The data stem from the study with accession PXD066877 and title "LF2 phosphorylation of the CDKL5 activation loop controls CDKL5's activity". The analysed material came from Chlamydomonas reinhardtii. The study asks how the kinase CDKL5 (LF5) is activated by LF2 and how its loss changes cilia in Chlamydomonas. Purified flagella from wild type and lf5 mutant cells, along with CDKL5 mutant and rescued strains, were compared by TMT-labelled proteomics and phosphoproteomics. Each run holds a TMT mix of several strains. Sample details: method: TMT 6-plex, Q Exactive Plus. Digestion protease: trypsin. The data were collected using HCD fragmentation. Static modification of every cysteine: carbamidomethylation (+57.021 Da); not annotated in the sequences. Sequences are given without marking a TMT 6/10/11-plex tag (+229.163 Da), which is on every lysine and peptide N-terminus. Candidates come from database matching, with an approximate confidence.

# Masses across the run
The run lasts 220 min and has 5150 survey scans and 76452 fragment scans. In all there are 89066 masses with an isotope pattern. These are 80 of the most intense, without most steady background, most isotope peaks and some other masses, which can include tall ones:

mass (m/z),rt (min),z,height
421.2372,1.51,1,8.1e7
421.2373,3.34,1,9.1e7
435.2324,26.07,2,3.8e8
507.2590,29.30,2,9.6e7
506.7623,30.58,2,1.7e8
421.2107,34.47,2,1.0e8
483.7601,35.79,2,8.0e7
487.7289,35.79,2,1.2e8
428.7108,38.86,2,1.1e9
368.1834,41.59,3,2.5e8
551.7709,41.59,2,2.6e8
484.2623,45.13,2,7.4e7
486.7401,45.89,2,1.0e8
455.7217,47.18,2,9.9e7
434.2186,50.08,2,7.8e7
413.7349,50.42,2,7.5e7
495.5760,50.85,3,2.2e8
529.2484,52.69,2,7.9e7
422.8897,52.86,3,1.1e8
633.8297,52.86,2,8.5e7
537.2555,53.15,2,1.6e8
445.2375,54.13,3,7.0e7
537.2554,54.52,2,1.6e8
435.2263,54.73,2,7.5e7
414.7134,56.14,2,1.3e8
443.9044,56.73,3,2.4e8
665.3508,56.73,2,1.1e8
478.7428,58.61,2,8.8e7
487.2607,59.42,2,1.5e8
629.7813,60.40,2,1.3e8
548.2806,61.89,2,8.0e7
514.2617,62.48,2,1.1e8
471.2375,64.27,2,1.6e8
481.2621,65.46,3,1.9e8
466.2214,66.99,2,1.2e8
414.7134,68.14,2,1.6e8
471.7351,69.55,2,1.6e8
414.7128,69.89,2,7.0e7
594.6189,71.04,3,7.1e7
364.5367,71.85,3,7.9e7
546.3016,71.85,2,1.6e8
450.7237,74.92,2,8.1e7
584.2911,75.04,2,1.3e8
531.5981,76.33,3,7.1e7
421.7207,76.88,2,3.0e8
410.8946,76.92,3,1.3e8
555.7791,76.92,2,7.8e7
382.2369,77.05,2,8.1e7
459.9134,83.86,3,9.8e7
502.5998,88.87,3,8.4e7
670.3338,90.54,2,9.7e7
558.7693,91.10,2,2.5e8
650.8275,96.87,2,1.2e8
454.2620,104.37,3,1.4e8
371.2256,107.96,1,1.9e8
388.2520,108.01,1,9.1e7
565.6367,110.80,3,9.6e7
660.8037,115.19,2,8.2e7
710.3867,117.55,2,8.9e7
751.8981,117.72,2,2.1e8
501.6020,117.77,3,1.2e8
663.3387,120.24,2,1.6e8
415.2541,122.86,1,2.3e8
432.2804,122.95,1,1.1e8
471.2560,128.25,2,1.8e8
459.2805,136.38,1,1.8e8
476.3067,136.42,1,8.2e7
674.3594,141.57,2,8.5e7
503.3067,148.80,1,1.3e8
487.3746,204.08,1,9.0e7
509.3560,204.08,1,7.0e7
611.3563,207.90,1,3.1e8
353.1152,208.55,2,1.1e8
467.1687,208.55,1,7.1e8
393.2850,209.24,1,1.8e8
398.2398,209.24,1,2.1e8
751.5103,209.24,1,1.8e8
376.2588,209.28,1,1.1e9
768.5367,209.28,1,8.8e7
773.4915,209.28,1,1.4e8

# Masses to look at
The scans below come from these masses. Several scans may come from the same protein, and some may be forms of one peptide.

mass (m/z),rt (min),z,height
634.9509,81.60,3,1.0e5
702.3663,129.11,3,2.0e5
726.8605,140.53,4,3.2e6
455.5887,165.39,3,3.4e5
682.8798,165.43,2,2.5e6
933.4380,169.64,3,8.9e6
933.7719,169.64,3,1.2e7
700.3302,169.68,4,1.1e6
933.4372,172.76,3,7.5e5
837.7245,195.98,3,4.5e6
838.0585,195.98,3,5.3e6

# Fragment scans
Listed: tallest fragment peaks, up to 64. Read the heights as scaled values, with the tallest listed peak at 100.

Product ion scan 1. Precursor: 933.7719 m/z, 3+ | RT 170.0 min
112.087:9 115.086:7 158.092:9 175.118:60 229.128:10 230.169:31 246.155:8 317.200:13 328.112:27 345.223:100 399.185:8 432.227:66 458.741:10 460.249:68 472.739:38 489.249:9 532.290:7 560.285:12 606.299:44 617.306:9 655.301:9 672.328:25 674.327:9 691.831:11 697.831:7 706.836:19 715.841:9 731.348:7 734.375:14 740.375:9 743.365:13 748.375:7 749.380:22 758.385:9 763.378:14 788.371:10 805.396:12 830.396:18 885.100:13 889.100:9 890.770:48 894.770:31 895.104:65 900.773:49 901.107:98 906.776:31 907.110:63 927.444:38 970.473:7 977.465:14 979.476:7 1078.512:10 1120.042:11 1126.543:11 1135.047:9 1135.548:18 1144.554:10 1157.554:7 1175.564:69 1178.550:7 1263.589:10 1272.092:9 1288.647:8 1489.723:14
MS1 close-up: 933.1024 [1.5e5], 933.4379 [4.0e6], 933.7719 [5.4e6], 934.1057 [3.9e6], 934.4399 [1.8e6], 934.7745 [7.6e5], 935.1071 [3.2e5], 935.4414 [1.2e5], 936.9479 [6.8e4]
Best hit: SDGAGGGGRPST[+79.9663]SNLPTFSAPDDVAR isolated at M+1 - 75%; alternatively SDGAGGGGRPS[+79.9663]TSNLPTFSAPDDVAR isolated at M+1 - 25%
Too few site-determining ions to place the modification firmly.
Fragment matches under the best match: R-NH3 immonium = 112.087, y1-NH3 = 158.092, y1 = 175.118, y2-NH3 = 229.128, tag ion = 230.169, y2 = 246.155, b1 = 317.200, int. PDD = 328.112, y3 = 345.223, b2 = 432.227, y4 = 460.249, b9²⁺ = 472.739, b3 = 489.249, a4 = 532.290, b4 = 560.285, b12-H3PO4²⁺ = 606.299, b5 = 617.306, y6 = 672.328, b6 = 674.327, b14-H3PO4²⁺ = 706.836, b7 = 731.348, y7 = 743.365, b15-H3PO4²⁺ = 763.378, b8 = 788.371, y8 = 830.396, p-H3PO4³⁺ = 900.773, p-H3PO4³⁺ 13C = 901.107, y9 = 977.465, b19-H3PO4²⁺ = 979.476, y10 = 1078.512, y24-H3PO4²⁺ = 1135.047, y24-H3PO4²⁺ 13C = 1135.548, y11-H2O = 1157.554, y11 = 1175.564, b23-H3PO4²⁺ = 1178.550, b25-H3PO4²⁺ = 1263.589, y12 = 1288.647, y14 = 1489.723

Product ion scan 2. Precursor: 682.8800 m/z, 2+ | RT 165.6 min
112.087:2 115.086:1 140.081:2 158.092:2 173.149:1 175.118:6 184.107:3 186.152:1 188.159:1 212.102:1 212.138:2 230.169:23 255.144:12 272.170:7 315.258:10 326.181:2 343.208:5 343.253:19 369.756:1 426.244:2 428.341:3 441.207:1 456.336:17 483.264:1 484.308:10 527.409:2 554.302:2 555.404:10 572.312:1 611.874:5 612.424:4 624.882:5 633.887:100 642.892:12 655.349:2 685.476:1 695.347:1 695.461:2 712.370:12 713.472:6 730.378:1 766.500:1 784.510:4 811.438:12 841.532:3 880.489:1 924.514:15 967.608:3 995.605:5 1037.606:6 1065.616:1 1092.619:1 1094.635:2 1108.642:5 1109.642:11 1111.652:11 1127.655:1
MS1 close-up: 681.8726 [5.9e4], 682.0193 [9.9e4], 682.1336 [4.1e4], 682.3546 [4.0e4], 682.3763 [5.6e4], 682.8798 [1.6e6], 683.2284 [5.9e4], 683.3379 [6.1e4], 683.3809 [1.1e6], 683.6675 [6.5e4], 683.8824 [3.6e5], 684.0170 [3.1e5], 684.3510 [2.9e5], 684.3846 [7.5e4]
Best hit: LLVGTAGT[+79.9663]APR - 99%
Fragment matches: R-NH3 immonium = 112.087, y1-NH3 = 158.092, y1 = 175.118, tag ion = 230.169, y2-NH3 = 255.144, y2 = 272.170, a1 = 315.258, y3-NH3 = 326.181, y3 = 343.208, b1 = 343.253, y4-H3PO4 = 426.244, a2 = 428.341, b2 = 456.336, y5-H3PO4 = 483.264, a3 = 527.409, y6-H3PO4 = 554.302, b3 = 555.404, b4 = 612.424, p-H3PO4²⁺ = 633.887, y7-H3PO4 = 655.349, a5 = 685.476, b5-H2O = 695.461, y8-H3PO4 = 712.370, b5 = 713.472, b6-H2O = 766.500, b6 = 784.510, y9-H3PO4 = 811.438, b7 = 841.532, y10-H3PO4 = 924.514, b9-H3PO4 = 995.605

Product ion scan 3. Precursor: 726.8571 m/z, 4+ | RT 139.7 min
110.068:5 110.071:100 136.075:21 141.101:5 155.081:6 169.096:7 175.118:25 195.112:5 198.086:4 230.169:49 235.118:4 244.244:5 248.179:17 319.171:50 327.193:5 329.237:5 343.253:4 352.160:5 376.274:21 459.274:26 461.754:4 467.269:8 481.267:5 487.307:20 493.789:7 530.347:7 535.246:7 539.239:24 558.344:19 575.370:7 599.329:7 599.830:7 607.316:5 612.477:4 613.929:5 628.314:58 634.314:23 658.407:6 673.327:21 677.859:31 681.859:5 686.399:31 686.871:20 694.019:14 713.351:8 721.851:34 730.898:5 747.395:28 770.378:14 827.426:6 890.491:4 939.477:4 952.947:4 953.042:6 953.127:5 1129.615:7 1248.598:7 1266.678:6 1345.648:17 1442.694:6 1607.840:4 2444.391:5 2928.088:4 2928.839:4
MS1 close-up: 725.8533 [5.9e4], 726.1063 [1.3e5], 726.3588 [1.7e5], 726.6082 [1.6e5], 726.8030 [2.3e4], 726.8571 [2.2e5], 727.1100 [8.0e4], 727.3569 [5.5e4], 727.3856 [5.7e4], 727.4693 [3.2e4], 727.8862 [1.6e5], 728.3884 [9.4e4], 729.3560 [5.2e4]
Best hit: TAGPPPGT[+79.9663]APAHPPPGGSYHLVTDGSR isolated at M+1 - 85%; alternatively other - 15%
Fragment matches: H immonium = 110.071, Y immonium = 136.075, int. AP-CO = 141.101, int. GP = 155.081, int. AP = 169.096, y1 = 175.118, int. PP = 195.112, tag ion = 230.169, int. HP = 235.118, y3 = 319.171, b3 = 459.274, y5 = 535.246, y6 = 634.314, y13²⁺ = 673.327, y14²⁺ = 721.851, b14-H3PO4²⁺ = 730.898, y7 = 747.395, y15²⁺ = 770.378, b8-H3PO4 = 890.491, b11-H3PO4 = 1129.615, y12 = 1248.598, b12-H3PO4 = 1266.678, y13 = 1345.648, y14 = 1442.694

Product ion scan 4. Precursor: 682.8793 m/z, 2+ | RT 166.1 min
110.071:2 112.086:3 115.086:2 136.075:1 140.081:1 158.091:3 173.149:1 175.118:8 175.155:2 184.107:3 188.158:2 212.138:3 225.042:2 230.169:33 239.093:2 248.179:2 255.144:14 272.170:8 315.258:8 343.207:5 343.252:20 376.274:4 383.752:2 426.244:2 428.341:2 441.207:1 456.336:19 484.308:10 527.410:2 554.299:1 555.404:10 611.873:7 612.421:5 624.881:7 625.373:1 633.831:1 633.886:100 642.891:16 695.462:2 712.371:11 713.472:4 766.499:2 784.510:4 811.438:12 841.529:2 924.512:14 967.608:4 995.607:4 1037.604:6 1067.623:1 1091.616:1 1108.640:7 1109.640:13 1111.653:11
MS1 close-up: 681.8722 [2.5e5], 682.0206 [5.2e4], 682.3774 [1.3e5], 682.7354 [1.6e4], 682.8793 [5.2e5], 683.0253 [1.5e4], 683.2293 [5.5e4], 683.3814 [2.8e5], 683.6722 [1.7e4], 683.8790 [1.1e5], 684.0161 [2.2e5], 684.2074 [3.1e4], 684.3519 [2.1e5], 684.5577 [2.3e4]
Same precursor as scan 2. Recurring here: scan 2's b3, b4, b5, b6, b7, y1, y2 and y3.
Best hit: LLVGTAGT[+79.9663]APR - 99%
Fragment matches: R-NH3 immonium = 112.086, y1-NH3 = 158.091, y1 = 175.118, tag ion = 230.169, y2-NH3 = 255.144, y2 = 272.170, a1 = 315.258, y3 = 343.207, b1 = 343.252, y4-H3PO4 = 426.244, a2 = 428.341, b2 = 456.336, a3 = 527.410, y6-H3PO4 = 554.299, b3 = 555.404, b4 = 612.421, p-H3PO4²⁺ = 633.886, b5-H2O = 695.462, y8-H3PO4 = 712.371, b5 = 713.472, b6-H2O = 766.499, b6 = 784.510, y9-H3PO4 = 811.438, b7 = 841.529, b9-H3PO4 = 995.607

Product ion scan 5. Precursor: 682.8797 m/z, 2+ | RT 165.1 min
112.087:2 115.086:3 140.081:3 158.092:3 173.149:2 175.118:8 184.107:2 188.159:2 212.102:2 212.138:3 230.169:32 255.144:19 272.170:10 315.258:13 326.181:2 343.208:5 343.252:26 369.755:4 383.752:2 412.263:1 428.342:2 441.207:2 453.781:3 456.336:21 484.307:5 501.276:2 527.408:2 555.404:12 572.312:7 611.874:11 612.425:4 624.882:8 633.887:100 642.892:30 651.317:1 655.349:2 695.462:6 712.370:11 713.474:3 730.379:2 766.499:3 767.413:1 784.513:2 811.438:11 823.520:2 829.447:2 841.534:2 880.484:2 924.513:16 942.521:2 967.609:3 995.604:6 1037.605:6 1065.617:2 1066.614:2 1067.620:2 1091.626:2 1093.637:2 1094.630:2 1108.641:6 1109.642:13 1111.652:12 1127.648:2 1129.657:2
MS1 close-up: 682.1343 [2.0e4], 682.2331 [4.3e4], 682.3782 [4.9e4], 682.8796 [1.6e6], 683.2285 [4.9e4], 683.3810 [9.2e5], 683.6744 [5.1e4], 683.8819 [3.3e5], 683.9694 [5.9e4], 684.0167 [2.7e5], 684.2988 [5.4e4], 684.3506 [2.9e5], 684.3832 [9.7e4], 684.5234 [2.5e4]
The same precursor as scan 2. A modification may sit on another residue here, which would move the fragments between the two sites. Recurring here: scan 2's b1, b2, b3, b4, y1, y2 and y3.
Best hit: LLVGT[+79.9663]AGTAPR - 99%
Fragment matches: R-NH3 immonium = 112.087, y1-NH3 = 158.092, y1 = 175.118, tag ion = 230.169, y2-NH3 = 255.144, y2 = 272.170, a1 = 315.258, y3-NH3 = 326.181, y3 = 343.208, b1 = 343.252, a2 = 428.342, b2 = 456.336, y5 = 501.276, a3 = 527.408, b3 = 555.404, y6 = 572.312, b4 = 612.425, p-H3PO4²⁺ = 633.887, y7-H3PO4 = 655.349, b5-H3PO4 = 695.462, y8-H3PO4 = 712.370, b6-H3PO4 = 766.499, y9-H3PO4 = 811.438, b7-H3PO4 = 823.520, y10-H3PO4 = 924.513, b9-H3PO4 = 995.604

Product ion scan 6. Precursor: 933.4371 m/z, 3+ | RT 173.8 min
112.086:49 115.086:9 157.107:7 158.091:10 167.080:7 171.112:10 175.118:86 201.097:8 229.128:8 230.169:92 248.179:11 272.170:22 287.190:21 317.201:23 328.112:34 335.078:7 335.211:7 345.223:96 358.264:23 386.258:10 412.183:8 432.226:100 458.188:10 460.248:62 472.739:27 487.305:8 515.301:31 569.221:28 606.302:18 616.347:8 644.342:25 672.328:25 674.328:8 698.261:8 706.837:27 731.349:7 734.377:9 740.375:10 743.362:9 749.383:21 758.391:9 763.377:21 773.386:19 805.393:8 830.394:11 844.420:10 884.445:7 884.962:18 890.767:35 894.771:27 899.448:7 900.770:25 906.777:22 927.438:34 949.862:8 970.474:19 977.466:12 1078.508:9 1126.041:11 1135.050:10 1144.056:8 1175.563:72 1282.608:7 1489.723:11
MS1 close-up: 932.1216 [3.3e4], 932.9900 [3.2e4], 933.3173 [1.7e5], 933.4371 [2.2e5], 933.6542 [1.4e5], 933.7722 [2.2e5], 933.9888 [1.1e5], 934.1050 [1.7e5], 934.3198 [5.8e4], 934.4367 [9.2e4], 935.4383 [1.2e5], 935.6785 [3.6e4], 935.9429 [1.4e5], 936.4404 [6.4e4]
Best hit: SDGAGGGGRPST[+79.9663]SNLPTFSAPDDVAR - 65%; alternatively SDGAGGGGRPS[+79.9663]TSNLPTFSAPDDVAR - 35%
Too few site-determining ions to place the modification firmly.
Fragment matches under the best match: R-NH3 immonium = 112.086, y1-H2O = 157.107, y1-NH3 = 158.091, int. VA = 171.112, y1 = 175.118, y2-NH3 = 229.128, tag ion = 230.169, b1 = 317.201, int. PDD = 328.112, y3 = 345.223, b2 = 432.226, y4 = 460.248, b9²⁺ = 472.739, b12-H3PO4²⁺ = 606.302, y6 = 672.328, b6 = 674.328, b14-H3PO4²⁺ = 706.837, b7 = 731.349, y7 = 743.362, b15-H3PO4²⁺ = 763.377, y8 = 830.394, p-H3PO4³⁺ = 900.770, y9 = 977.466, y10 = 1078.508, y24-H3PO4²⁺ = 1135.050, y11 = 1175.563, y14 = 1489.723

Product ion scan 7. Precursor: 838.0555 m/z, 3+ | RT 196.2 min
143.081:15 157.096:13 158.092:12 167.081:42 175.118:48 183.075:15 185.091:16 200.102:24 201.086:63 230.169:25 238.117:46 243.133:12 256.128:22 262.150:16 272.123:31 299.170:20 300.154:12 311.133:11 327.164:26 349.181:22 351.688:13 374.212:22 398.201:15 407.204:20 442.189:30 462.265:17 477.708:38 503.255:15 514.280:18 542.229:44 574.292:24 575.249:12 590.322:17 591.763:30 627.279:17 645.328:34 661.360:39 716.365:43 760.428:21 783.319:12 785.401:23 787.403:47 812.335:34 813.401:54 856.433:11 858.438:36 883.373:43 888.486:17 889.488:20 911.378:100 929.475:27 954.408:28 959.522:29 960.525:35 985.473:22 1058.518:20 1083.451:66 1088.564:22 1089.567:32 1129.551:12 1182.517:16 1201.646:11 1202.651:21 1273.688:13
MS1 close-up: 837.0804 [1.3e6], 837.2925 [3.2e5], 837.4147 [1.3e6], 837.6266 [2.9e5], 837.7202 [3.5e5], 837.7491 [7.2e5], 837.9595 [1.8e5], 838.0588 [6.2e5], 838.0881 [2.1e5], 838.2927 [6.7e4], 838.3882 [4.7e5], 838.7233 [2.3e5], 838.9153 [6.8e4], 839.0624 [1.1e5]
Best hit: QS[+79.9663]SAEAAEVAEAEAAAAAAEAQR isolated at M+1 - 55%; alternatively QSS[+79.9663]AEAAEVAEAEAAAAAAEAQR isolated at M+1 - 40%
Too few site-determining ions to place the modification firmly.
Fragment matches under the best match: y1-NH3 = 158.092, y1 = 175.118, tag ion = 230.169, int. AEA = 272.123, int. AEV = 300.154, y3 = 374.212, y4 = 503.255, b3-H3PO4 = 514.280, y5 = 574.292, y6 = 645.328, y7 = 716.365, b6-H3PO4 = 785.401, y8 = 787.403, b5 = 812.335, b7-H3PO4 = 856.433, y9 = 858.438, b6 = 883.373, y10 = 929.475, b7 = 954.408, b8-H3PO4 = 985.473, y11 = 1058.518, b8 = 1083.451, y12 = 1129.551, b9 = 1182.517

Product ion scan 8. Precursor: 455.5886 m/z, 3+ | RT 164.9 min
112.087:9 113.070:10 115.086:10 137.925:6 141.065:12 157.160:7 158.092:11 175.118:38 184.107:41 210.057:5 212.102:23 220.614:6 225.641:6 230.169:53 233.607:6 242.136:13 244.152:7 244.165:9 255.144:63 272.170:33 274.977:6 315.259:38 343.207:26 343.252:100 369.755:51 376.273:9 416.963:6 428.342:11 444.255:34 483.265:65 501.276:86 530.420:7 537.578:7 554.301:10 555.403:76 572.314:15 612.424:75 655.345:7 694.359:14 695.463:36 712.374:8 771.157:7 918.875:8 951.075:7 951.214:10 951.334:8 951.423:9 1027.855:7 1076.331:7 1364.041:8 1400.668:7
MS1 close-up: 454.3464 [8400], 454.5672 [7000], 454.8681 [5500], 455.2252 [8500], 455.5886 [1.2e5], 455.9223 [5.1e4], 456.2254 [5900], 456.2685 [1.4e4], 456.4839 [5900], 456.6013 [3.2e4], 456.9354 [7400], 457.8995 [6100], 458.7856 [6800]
Same neutral mass as scan 4, at another charge. A modification may sit on another residue here, which would move the fragments between the two sites. Shared peaks include that scan's b1, b3, b4, y1, y2 and y3.
Best hit: LLVGT[+79.9663]AGTAPR - 98%
Fragment matches: R-NH3 immonium = 112.087, y1-NH3 = 158.092, y1 = 175.118, tag ion = 230.169, y5-H2O²⁺ = 242.136, y2-NH3 = 255.144, y2 = 272.170, a1 = 315.259, y3 = 343.207, b1 = 343.252, a2 = 428.342, y4 = 444.255, y5-H2O = 483.265, y5 = 501.276, y6-H2O = 554.301, b3 = 555.403, y6 = 572.314, b4 = 612.424, y7-H3PO4 = 655.345, b5-H3PO4 = 695.463, y8-H3PO4 = 712.374

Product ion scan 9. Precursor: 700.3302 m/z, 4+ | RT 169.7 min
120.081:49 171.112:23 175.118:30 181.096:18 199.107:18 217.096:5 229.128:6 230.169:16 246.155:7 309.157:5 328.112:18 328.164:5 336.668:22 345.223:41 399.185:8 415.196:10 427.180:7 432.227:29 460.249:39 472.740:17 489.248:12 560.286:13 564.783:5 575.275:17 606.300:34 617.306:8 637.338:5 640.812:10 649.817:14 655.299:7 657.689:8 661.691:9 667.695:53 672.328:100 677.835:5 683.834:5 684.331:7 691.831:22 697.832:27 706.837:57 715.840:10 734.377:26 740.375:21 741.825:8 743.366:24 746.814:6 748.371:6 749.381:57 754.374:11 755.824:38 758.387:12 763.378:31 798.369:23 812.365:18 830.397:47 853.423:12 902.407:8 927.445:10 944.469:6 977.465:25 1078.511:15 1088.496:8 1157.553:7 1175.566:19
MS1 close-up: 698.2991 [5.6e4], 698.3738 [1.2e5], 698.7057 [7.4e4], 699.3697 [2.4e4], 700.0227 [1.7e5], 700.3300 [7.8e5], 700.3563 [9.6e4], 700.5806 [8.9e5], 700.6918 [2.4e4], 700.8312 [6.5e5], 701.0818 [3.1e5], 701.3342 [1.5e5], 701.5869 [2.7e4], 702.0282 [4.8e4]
Best hit: SDGAGGGGRPST[+79.9663]SNLPTFSAPDDVAR - 55%; alternatively SDGAGGGGRPSTS[+79.9663]NLPTFSAPDDVAR - 30%; alternatively SDGAGGGGRPS[+79.9663]TSNLPTFSAPDDVAR - 10%
Too few site-determining ions to place the modification firmly.
Fragment matches under the best match: F immonium = 120.081, int. VA = 171.112, y1 = 175.118, int. PT-H2O = 181.096, int. PT = 199.107, y2-NH3 = 229.128, tag ion = 230.169, y2 = 246.155, int. PDD = 328.112, y6²⁺ = 336.668, y3 = 345.223, int. PDDV = 427.180, b2 = 432.227, y4 = 460.249, b9²⁺ = 472.740, b3 = 489.248, b4 = 560.286, b11²⁺ = 564.783, y5 = 575.275, b12-H3PO4²⁺ = 606.300, b5 = 617.306, b13-H3PO4²⁺ = 649.817, y6 = 672.328, b14-H3PO4²⁺ = 706.837, y7 = 743.366, b14-H2O²⁺ = 746.814, b14²⁺ = 755.824, b15-H3PO4²⁺ = 763.378, b15²⁺ = 812.365, y8 = 830.397, b17-H2O²⁺ = 902.407, b9-NH3 = 927.445, b9 = 944.469, y9 = 977.465, y10 = 1078.511, y11-H2O = 1157.553, y11 = 1175.566

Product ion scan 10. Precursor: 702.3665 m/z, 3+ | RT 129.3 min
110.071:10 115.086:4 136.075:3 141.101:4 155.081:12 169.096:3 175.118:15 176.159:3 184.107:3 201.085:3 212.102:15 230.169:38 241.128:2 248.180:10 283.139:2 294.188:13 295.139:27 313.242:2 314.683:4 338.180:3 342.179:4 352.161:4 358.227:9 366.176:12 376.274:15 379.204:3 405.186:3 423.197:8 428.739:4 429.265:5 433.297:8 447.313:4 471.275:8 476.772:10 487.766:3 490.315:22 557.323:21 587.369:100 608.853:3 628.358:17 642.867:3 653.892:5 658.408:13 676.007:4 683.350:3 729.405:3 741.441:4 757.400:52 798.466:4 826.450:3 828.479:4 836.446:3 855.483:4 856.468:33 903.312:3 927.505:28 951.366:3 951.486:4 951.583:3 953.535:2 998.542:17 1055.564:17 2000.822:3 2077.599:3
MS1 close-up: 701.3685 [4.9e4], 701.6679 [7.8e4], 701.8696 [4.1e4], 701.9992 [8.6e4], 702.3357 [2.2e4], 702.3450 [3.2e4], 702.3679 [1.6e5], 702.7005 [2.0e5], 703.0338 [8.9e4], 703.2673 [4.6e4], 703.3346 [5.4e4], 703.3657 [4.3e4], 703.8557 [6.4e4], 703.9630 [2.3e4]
Best hit: QAQAEVAAGPGGT[+79.9663]APGGK - 99%
Fragment matches: int. AP-CO = 141.101, int. GP = 155.081, int. AP = 169.096, int. AE = 201.085, int. GPG = 212.102, tag ion = 230.169, int. AGPG = 283.139, y4²⁺ = 294.188, b1 = 358.227, y1 = 376.274, b2 = 429.265, y2 = 433.297, y9-H3PO4²⁺ = 476.772, y3 = 490.315, b3 = 557.323, y4 = 587.369, b4 = 628.358, y5 = 658.408, a5 = 729.405, y6-H3PO4 = 741.441, b5 = 757.400, y7-H3PO4 = 798.466, a6 = 828.479, y8-H3PO4 = 855.483, b6 = 856.468, b7 = 927.505, b8 = 998.542, b9 = 1055.564

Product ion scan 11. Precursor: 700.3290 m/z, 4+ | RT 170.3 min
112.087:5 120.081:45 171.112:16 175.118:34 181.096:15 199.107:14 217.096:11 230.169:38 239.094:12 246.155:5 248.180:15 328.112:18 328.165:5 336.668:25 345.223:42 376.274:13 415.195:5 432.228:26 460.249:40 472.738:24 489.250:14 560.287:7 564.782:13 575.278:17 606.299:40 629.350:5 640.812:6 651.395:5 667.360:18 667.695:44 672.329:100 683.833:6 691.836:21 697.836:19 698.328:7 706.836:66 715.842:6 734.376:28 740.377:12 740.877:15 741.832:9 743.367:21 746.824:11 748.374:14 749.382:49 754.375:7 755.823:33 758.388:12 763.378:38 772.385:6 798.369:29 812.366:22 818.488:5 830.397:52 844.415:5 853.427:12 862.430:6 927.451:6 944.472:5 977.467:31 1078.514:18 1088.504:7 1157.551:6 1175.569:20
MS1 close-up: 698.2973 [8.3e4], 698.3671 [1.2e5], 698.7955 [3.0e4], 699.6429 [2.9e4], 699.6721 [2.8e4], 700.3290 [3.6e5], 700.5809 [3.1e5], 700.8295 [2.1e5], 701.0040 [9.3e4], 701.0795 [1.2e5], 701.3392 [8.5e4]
Best hit: SDGAGGGGRPST[+79.9663]SNLPTFSAPDDVAR - 75%; alternatively SDGAGGGGRPS[+79.9663]TSNLPTFSAPDDVAR - 10%; alternatively SDGAGGGGRPSTS[+79.9663]NLPTFSAPDDVAR - 10%
Too few site-determining ions to place the modification firmly.
Fragment matches under the best match: R-NH3 immonium = 112.087, F immonium = 120.081, int. VA = 171.112, y1 = 175.118, int. PT-H2O = 181.096, int. PT = 199.107, tag ion = 230.169, y2 = 246.155, int. PDD = 328.112, y6²⁺ = 336.668, y3 = 345.223, b2 = 432.228, y4 = 460.249, b9²⁺ = 472.738, b3 = 489.250, b4 = 560.287, b11²⁺ = 564.782, y5 = 575.278, b12-H3PO4²⁺ = 606.299, y6 = 672.329, b14-H3PO4²⁺ = 706.836, y7 = 743.367, b14-H2O²⁺ = 746.824, b14²⁺ = 755.823, b15-H3PO4²⁺ = 763.378, b15²⁺ = 812.366, y8 = 830.397, b17-H3PO4²⁺ = 862.430, b9-NH3 = 927.451, b9 = 944.472, y9 = 977.467, y10 = 1078.514, y11-H2O = 1157.551, y11 = 1175.569

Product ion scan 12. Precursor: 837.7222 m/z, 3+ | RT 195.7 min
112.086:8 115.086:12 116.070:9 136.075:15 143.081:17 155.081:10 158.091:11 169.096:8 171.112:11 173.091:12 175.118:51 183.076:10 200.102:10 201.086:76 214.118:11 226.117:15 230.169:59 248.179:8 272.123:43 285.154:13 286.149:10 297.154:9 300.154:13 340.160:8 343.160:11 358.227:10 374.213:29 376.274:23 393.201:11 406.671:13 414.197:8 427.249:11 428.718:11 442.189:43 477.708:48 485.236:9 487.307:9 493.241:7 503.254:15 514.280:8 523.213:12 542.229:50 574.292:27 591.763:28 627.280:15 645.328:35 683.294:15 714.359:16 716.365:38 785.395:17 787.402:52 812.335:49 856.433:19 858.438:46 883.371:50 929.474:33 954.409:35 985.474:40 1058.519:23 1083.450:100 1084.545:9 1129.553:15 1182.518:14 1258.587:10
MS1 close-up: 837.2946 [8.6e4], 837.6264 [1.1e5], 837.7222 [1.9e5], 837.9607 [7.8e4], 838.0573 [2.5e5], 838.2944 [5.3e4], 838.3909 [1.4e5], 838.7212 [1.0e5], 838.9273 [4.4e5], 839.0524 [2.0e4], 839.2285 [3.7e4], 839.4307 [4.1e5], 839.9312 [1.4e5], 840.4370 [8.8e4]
Best hit: QS[+79.9663]SAEAAEVAEAEAAAAAAEAQR - 75%; alternatively QSS[+79.9663]AEAAEVAEAEAAAAAAEAQR - 25%
Too few site-determining ions to place the modification firmly.
Fragment matches under the best match: R-NH3 immonium = 112.086, int. AA-CO = 115.086, int. AA = 143.081, y1-NH3 = 158.091, int. VA = 171.112, int. AE-CO = 173.091, y1 = 175.118, int. AE-H2O = 183.076, int. AQ = 200.102, int. AE = 201.086, int. AAA = 214.118, tag ion = 230.169, int. AEA = 272.123, int. AAAA = 285.154, y2-NH3 = 286.149, int. AEV = 300.154, int. AEAA = 343.160, b1 = 358.227, y3 = 374.213, b2-H3PO4 = 427.249, y4 = 503.254, b3-H3PO4 = 514.280, y5 = 574.292, y6 = 645.328, b4 = 683.294, b5-H3PO4 = 714.359, y7 = 716.365, b6-H3PO4 = 785.395, y8 = 787.402, b5 = 812.335, b7-H3PO4 = 856.433, y9 = 858.438, b6 = 883.371, y10 = 929.474, b7 = 954.409, b8-H3PO4 = 985.474, y11 = 1058.519, b8 = 1083.450, b9-H3PO4 = 1084.545, y12 = 1129.553, b9 = 1182.518, y13 = 1258.587

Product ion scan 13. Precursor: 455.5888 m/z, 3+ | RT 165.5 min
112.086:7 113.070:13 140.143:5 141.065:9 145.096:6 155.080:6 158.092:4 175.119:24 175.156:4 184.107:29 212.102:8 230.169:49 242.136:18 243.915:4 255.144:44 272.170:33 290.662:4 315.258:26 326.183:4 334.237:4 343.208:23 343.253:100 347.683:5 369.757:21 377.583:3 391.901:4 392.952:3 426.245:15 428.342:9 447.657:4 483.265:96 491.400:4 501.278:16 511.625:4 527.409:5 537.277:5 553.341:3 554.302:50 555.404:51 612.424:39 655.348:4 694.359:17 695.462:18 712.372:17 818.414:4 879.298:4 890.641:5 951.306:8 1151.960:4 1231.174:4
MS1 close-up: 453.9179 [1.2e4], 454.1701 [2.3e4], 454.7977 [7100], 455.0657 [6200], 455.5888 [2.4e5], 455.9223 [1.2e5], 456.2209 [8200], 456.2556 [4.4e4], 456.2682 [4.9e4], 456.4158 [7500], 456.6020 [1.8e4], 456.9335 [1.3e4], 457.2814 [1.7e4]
Same neutral mass as scan 5, in a different charge state and at about the same time. A modification may sit on another residue here, which would move the fragments between the two sites. Recurring here: scan 5's b1, b3, b4, y1, y2 and y3.
Best hit: LLVGTAGT[+79.9663]APR - 99%
Fragment matches: R-NH3 immonium = 112.086, y1-NH3 = 158.092, y1 = 175.119, tag ion = 230.169, y5-H3PO4²⁺ = 242.136, y2-NH3 = 255.144, y2 = 272.170, a1 = 315.258, y3-NH3 = 326.183, y3 = 343.208, b1 = 343.253, y4-H3PO4 = 426.245, a2 = 428.342, y5-H3PO4 = 483.265, a3 = 527.409, y6-H3PO4 = 554.302, b3 = 555.404, b4 = 612.424, y7-H3PO4 = 655.348, b5-H2O = 695.462, y8-H3PO4 = 712.372

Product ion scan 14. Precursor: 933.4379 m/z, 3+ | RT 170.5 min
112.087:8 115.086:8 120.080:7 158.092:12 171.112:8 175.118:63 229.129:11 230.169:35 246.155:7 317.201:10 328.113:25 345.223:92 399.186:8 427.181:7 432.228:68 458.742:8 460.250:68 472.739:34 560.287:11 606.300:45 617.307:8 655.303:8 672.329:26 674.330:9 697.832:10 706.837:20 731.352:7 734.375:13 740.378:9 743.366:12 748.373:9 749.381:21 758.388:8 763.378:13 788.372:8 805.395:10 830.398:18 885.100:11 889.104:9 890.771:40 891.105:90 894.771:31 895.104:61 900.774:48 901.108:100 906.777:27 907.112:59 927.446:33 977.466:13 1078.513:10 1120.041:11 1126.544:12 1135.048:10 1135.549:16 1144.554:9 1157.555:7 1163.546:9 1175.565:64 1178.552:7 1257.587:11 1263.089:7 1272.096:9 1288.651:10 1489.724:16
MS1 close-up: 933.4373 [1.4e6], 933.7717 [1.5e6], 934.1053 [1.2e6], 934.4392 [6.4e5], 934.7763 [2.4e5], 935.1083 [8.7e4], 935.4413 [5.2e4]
Best hit: SDGAGGGGRPST[+79.9663]SNLPTFSAPDDVAR - 75%; alternatively SDGAGGGGRPS[+79.9663]TSNLPTFSAPDDVAR - 25%
Too few site-determining ions to place the modification firmly.
Fragment matches under the best match: R-NH3 immonium = 112.087, F immonium = 120.080, y1-NH3 = 158.092, int. VA = 171.112, y1 = 175.118, y2-NH3 = 229.129, tag ion = 230.169, y2 = 246.155, b1 = 317.201, int. PDD = 328.113, y3 = 345.223, int. PDDV = 427.181, b2 = 432.228, y4 = 460.250, b9²⁺ = 472.739, b4 = 560.287, b12-H3PO4²⁺ = 606.300, b5 = 617.307, y6 = 672.329, b6 = 674.330, b14-H3PO4²⁺ = 706.837, b7 = 731.352, y7 = 743.366, b15-H3PO4²⁺ = 763.378, b8 = 788.372, y8 = 830.398, p-H3PO4³⁺ = 900.774, p-H3PO4³⁺ 13C = 901.108, y9 = 977.466, y10 = 1078.513, y24-H3PO4²⁺ = 1135.048, y24-H3PO4²⁺ 13C = 1135.549, y11-H2O = 1157.555, y11 = 1175.565, b23-H3PO4²⁺ = 1178.552, y12 = 1288.651, y14 = 1489.724

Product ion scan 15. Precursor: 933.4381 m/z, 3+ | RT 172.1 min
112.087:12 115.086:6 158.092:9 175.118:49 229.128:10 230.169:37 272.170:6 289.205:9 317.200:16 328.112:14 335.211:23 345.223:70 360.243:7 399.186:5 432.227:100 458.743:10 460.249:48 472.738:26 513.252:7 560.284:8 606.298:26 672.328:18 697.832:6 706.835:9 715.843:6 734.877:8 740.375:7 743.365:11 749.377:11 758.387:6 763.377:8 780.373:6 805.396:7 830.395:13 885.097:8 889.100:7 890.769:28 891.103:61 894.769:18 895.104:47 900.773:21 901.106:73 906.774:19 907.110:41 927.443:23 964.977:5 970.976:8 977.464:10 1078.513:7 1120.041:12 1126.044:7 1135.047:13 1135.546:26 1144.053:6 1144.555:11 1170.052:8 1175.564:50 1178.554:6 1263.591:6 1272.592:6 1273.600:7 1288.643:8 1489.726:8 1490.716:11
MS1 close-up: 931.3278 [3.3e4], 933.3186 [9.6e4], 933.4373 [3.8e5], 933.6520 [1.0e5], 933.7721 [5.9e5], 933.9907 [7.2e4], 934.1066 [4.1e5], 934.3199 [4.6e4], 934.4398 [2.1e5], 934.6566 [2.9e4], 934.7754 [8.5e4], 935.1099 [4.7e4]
Best hit: SDGAGGGGRPST[+79.9663]SNLPTFSAPDDVAR - 60%; alternatively SDGAGGGGRPS[+79.9663]TSNLPTFSAPDDVAR - 35%
Too few site-determining ions to place the modification firmly.
Fragment matches under the best match: R-NH3 immonium = 112.087, y1-NH3 = 158.092, y1 = 175.118, y2-NH3 = 229.128, tag ion = 230.169, a1 = 289.205, b1 = 317.200, int. PDD = 328.112, y3 = 345.223, b2 = 432.227, y4 = 460.249, b9²⁺ = 472.738, b4 = 560.284, b12-H3PO4²⁺ = 606.298, y6 = 672.328, b14-H3PO4²⁺ = 706.835, y7 = 743.365, b15-H3PO4²⁺ = 763.377, y8 = 830.395, p-H3PO4³⁺ = 900.773, y9 = 977.464, y10 = 1078.513, y24-H3PO4²⁺ = 1135.047, y24-H3PO4²⁺ 13C = 1135.546, y11 = 1175.564, b23-H3PO4²⁺ = 1178.554, b25-H3PO4²⁺ = 1263.591, y12 = 1288.643, y14 = 1489.726

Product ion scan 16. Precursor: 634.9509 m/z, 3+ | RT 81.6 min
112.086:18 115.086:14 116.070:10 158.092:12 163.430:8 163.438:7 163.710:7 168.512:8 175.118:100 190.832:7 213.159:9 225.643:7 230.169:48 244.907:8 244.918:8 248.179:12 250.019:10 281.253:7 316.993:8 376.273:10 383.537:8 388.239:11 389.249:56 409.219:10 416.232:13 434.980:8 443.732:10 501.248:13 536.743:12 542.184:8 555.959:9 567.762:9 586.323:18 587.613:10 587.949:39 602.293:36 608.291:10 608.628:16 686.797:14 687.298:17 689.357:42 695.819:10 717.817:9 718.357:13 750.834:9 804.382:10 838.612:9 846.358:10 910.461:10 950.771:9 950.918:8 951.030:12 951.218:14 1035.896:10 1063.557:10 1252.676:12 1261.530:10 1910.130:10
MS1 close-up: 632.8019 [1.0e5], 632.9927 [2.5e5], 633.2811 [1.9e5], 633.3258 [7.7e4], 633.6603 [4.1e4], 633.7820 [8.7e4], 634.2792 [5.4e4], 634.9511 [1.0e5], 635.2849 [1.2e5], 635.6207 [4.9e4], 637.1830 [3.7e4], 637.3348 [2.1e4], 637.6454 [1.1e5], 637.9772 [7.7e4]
Best hit: none found

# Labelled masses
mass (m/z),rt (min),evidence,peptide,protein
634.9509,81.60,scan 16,no label,-
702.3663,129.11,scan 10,QAQAEVAAGPGGT[+79.9663]APGGK,adenylate kinase (A8HYW3)
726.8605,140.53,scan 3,TAGPPPGT[+79.9663]APAHPPPGGSYHLVTDGSR isolated at M+1,adenylate kinase (A8HYW3)
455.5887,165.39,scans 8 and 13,LLVGTAGT[+79.9663]APR,adenylate kinase (A8HYW3)
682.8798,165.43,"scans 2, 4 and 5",LLVGTAGT[+79.9663]APR,adenylate kinase (A8HYW3)
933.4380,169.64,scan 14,SDGAGGGGRPST[+79.9663]SNLPTFSAPDDVAR (site uncertain),adenylate kinase (A8HYW3)
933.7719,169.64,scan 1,SDGAGGGGRPST[+79.9663]SNLPTFSAPDDVAR isolated at M+1 (site uncertain),adenylate kinase (A8HYW3)
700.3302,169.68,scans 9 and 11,SDGAGGGGRPST[+79.9663]SNLPTFSAPDDVAR (site uncertain),adenylate kinase (A8HYW3)
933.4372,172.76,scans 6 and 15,SDGAGGGGRPST[+79.9663]SNLPTFSAPDDVAR (site uncertain),adenylate kinase (A8HYW3)
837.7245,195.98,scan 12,QS[+79.9663]SAEAAEVAEAEAAAAAAEAQR (site uncertain),adenylate kinase (A8HYW3)
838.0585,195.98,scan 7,QS[+79.9663]SAEAAEVAEAEAAAAAAEAQR isolated at M+1 (site uncertain),adenylate kinase (A8HYW3)

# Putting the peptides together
- Scans 1, 2, 3, 4, 5, 6, 7, 8, 9, 10, 11, 12, 13, 14 and 15: 5 peptides of adenylate kinase (CHLRE_06g249900v5, A8HYW3). These scans cover residues 213-238, 405-442, 612-629 and 1087-1109 of its 1264 residues.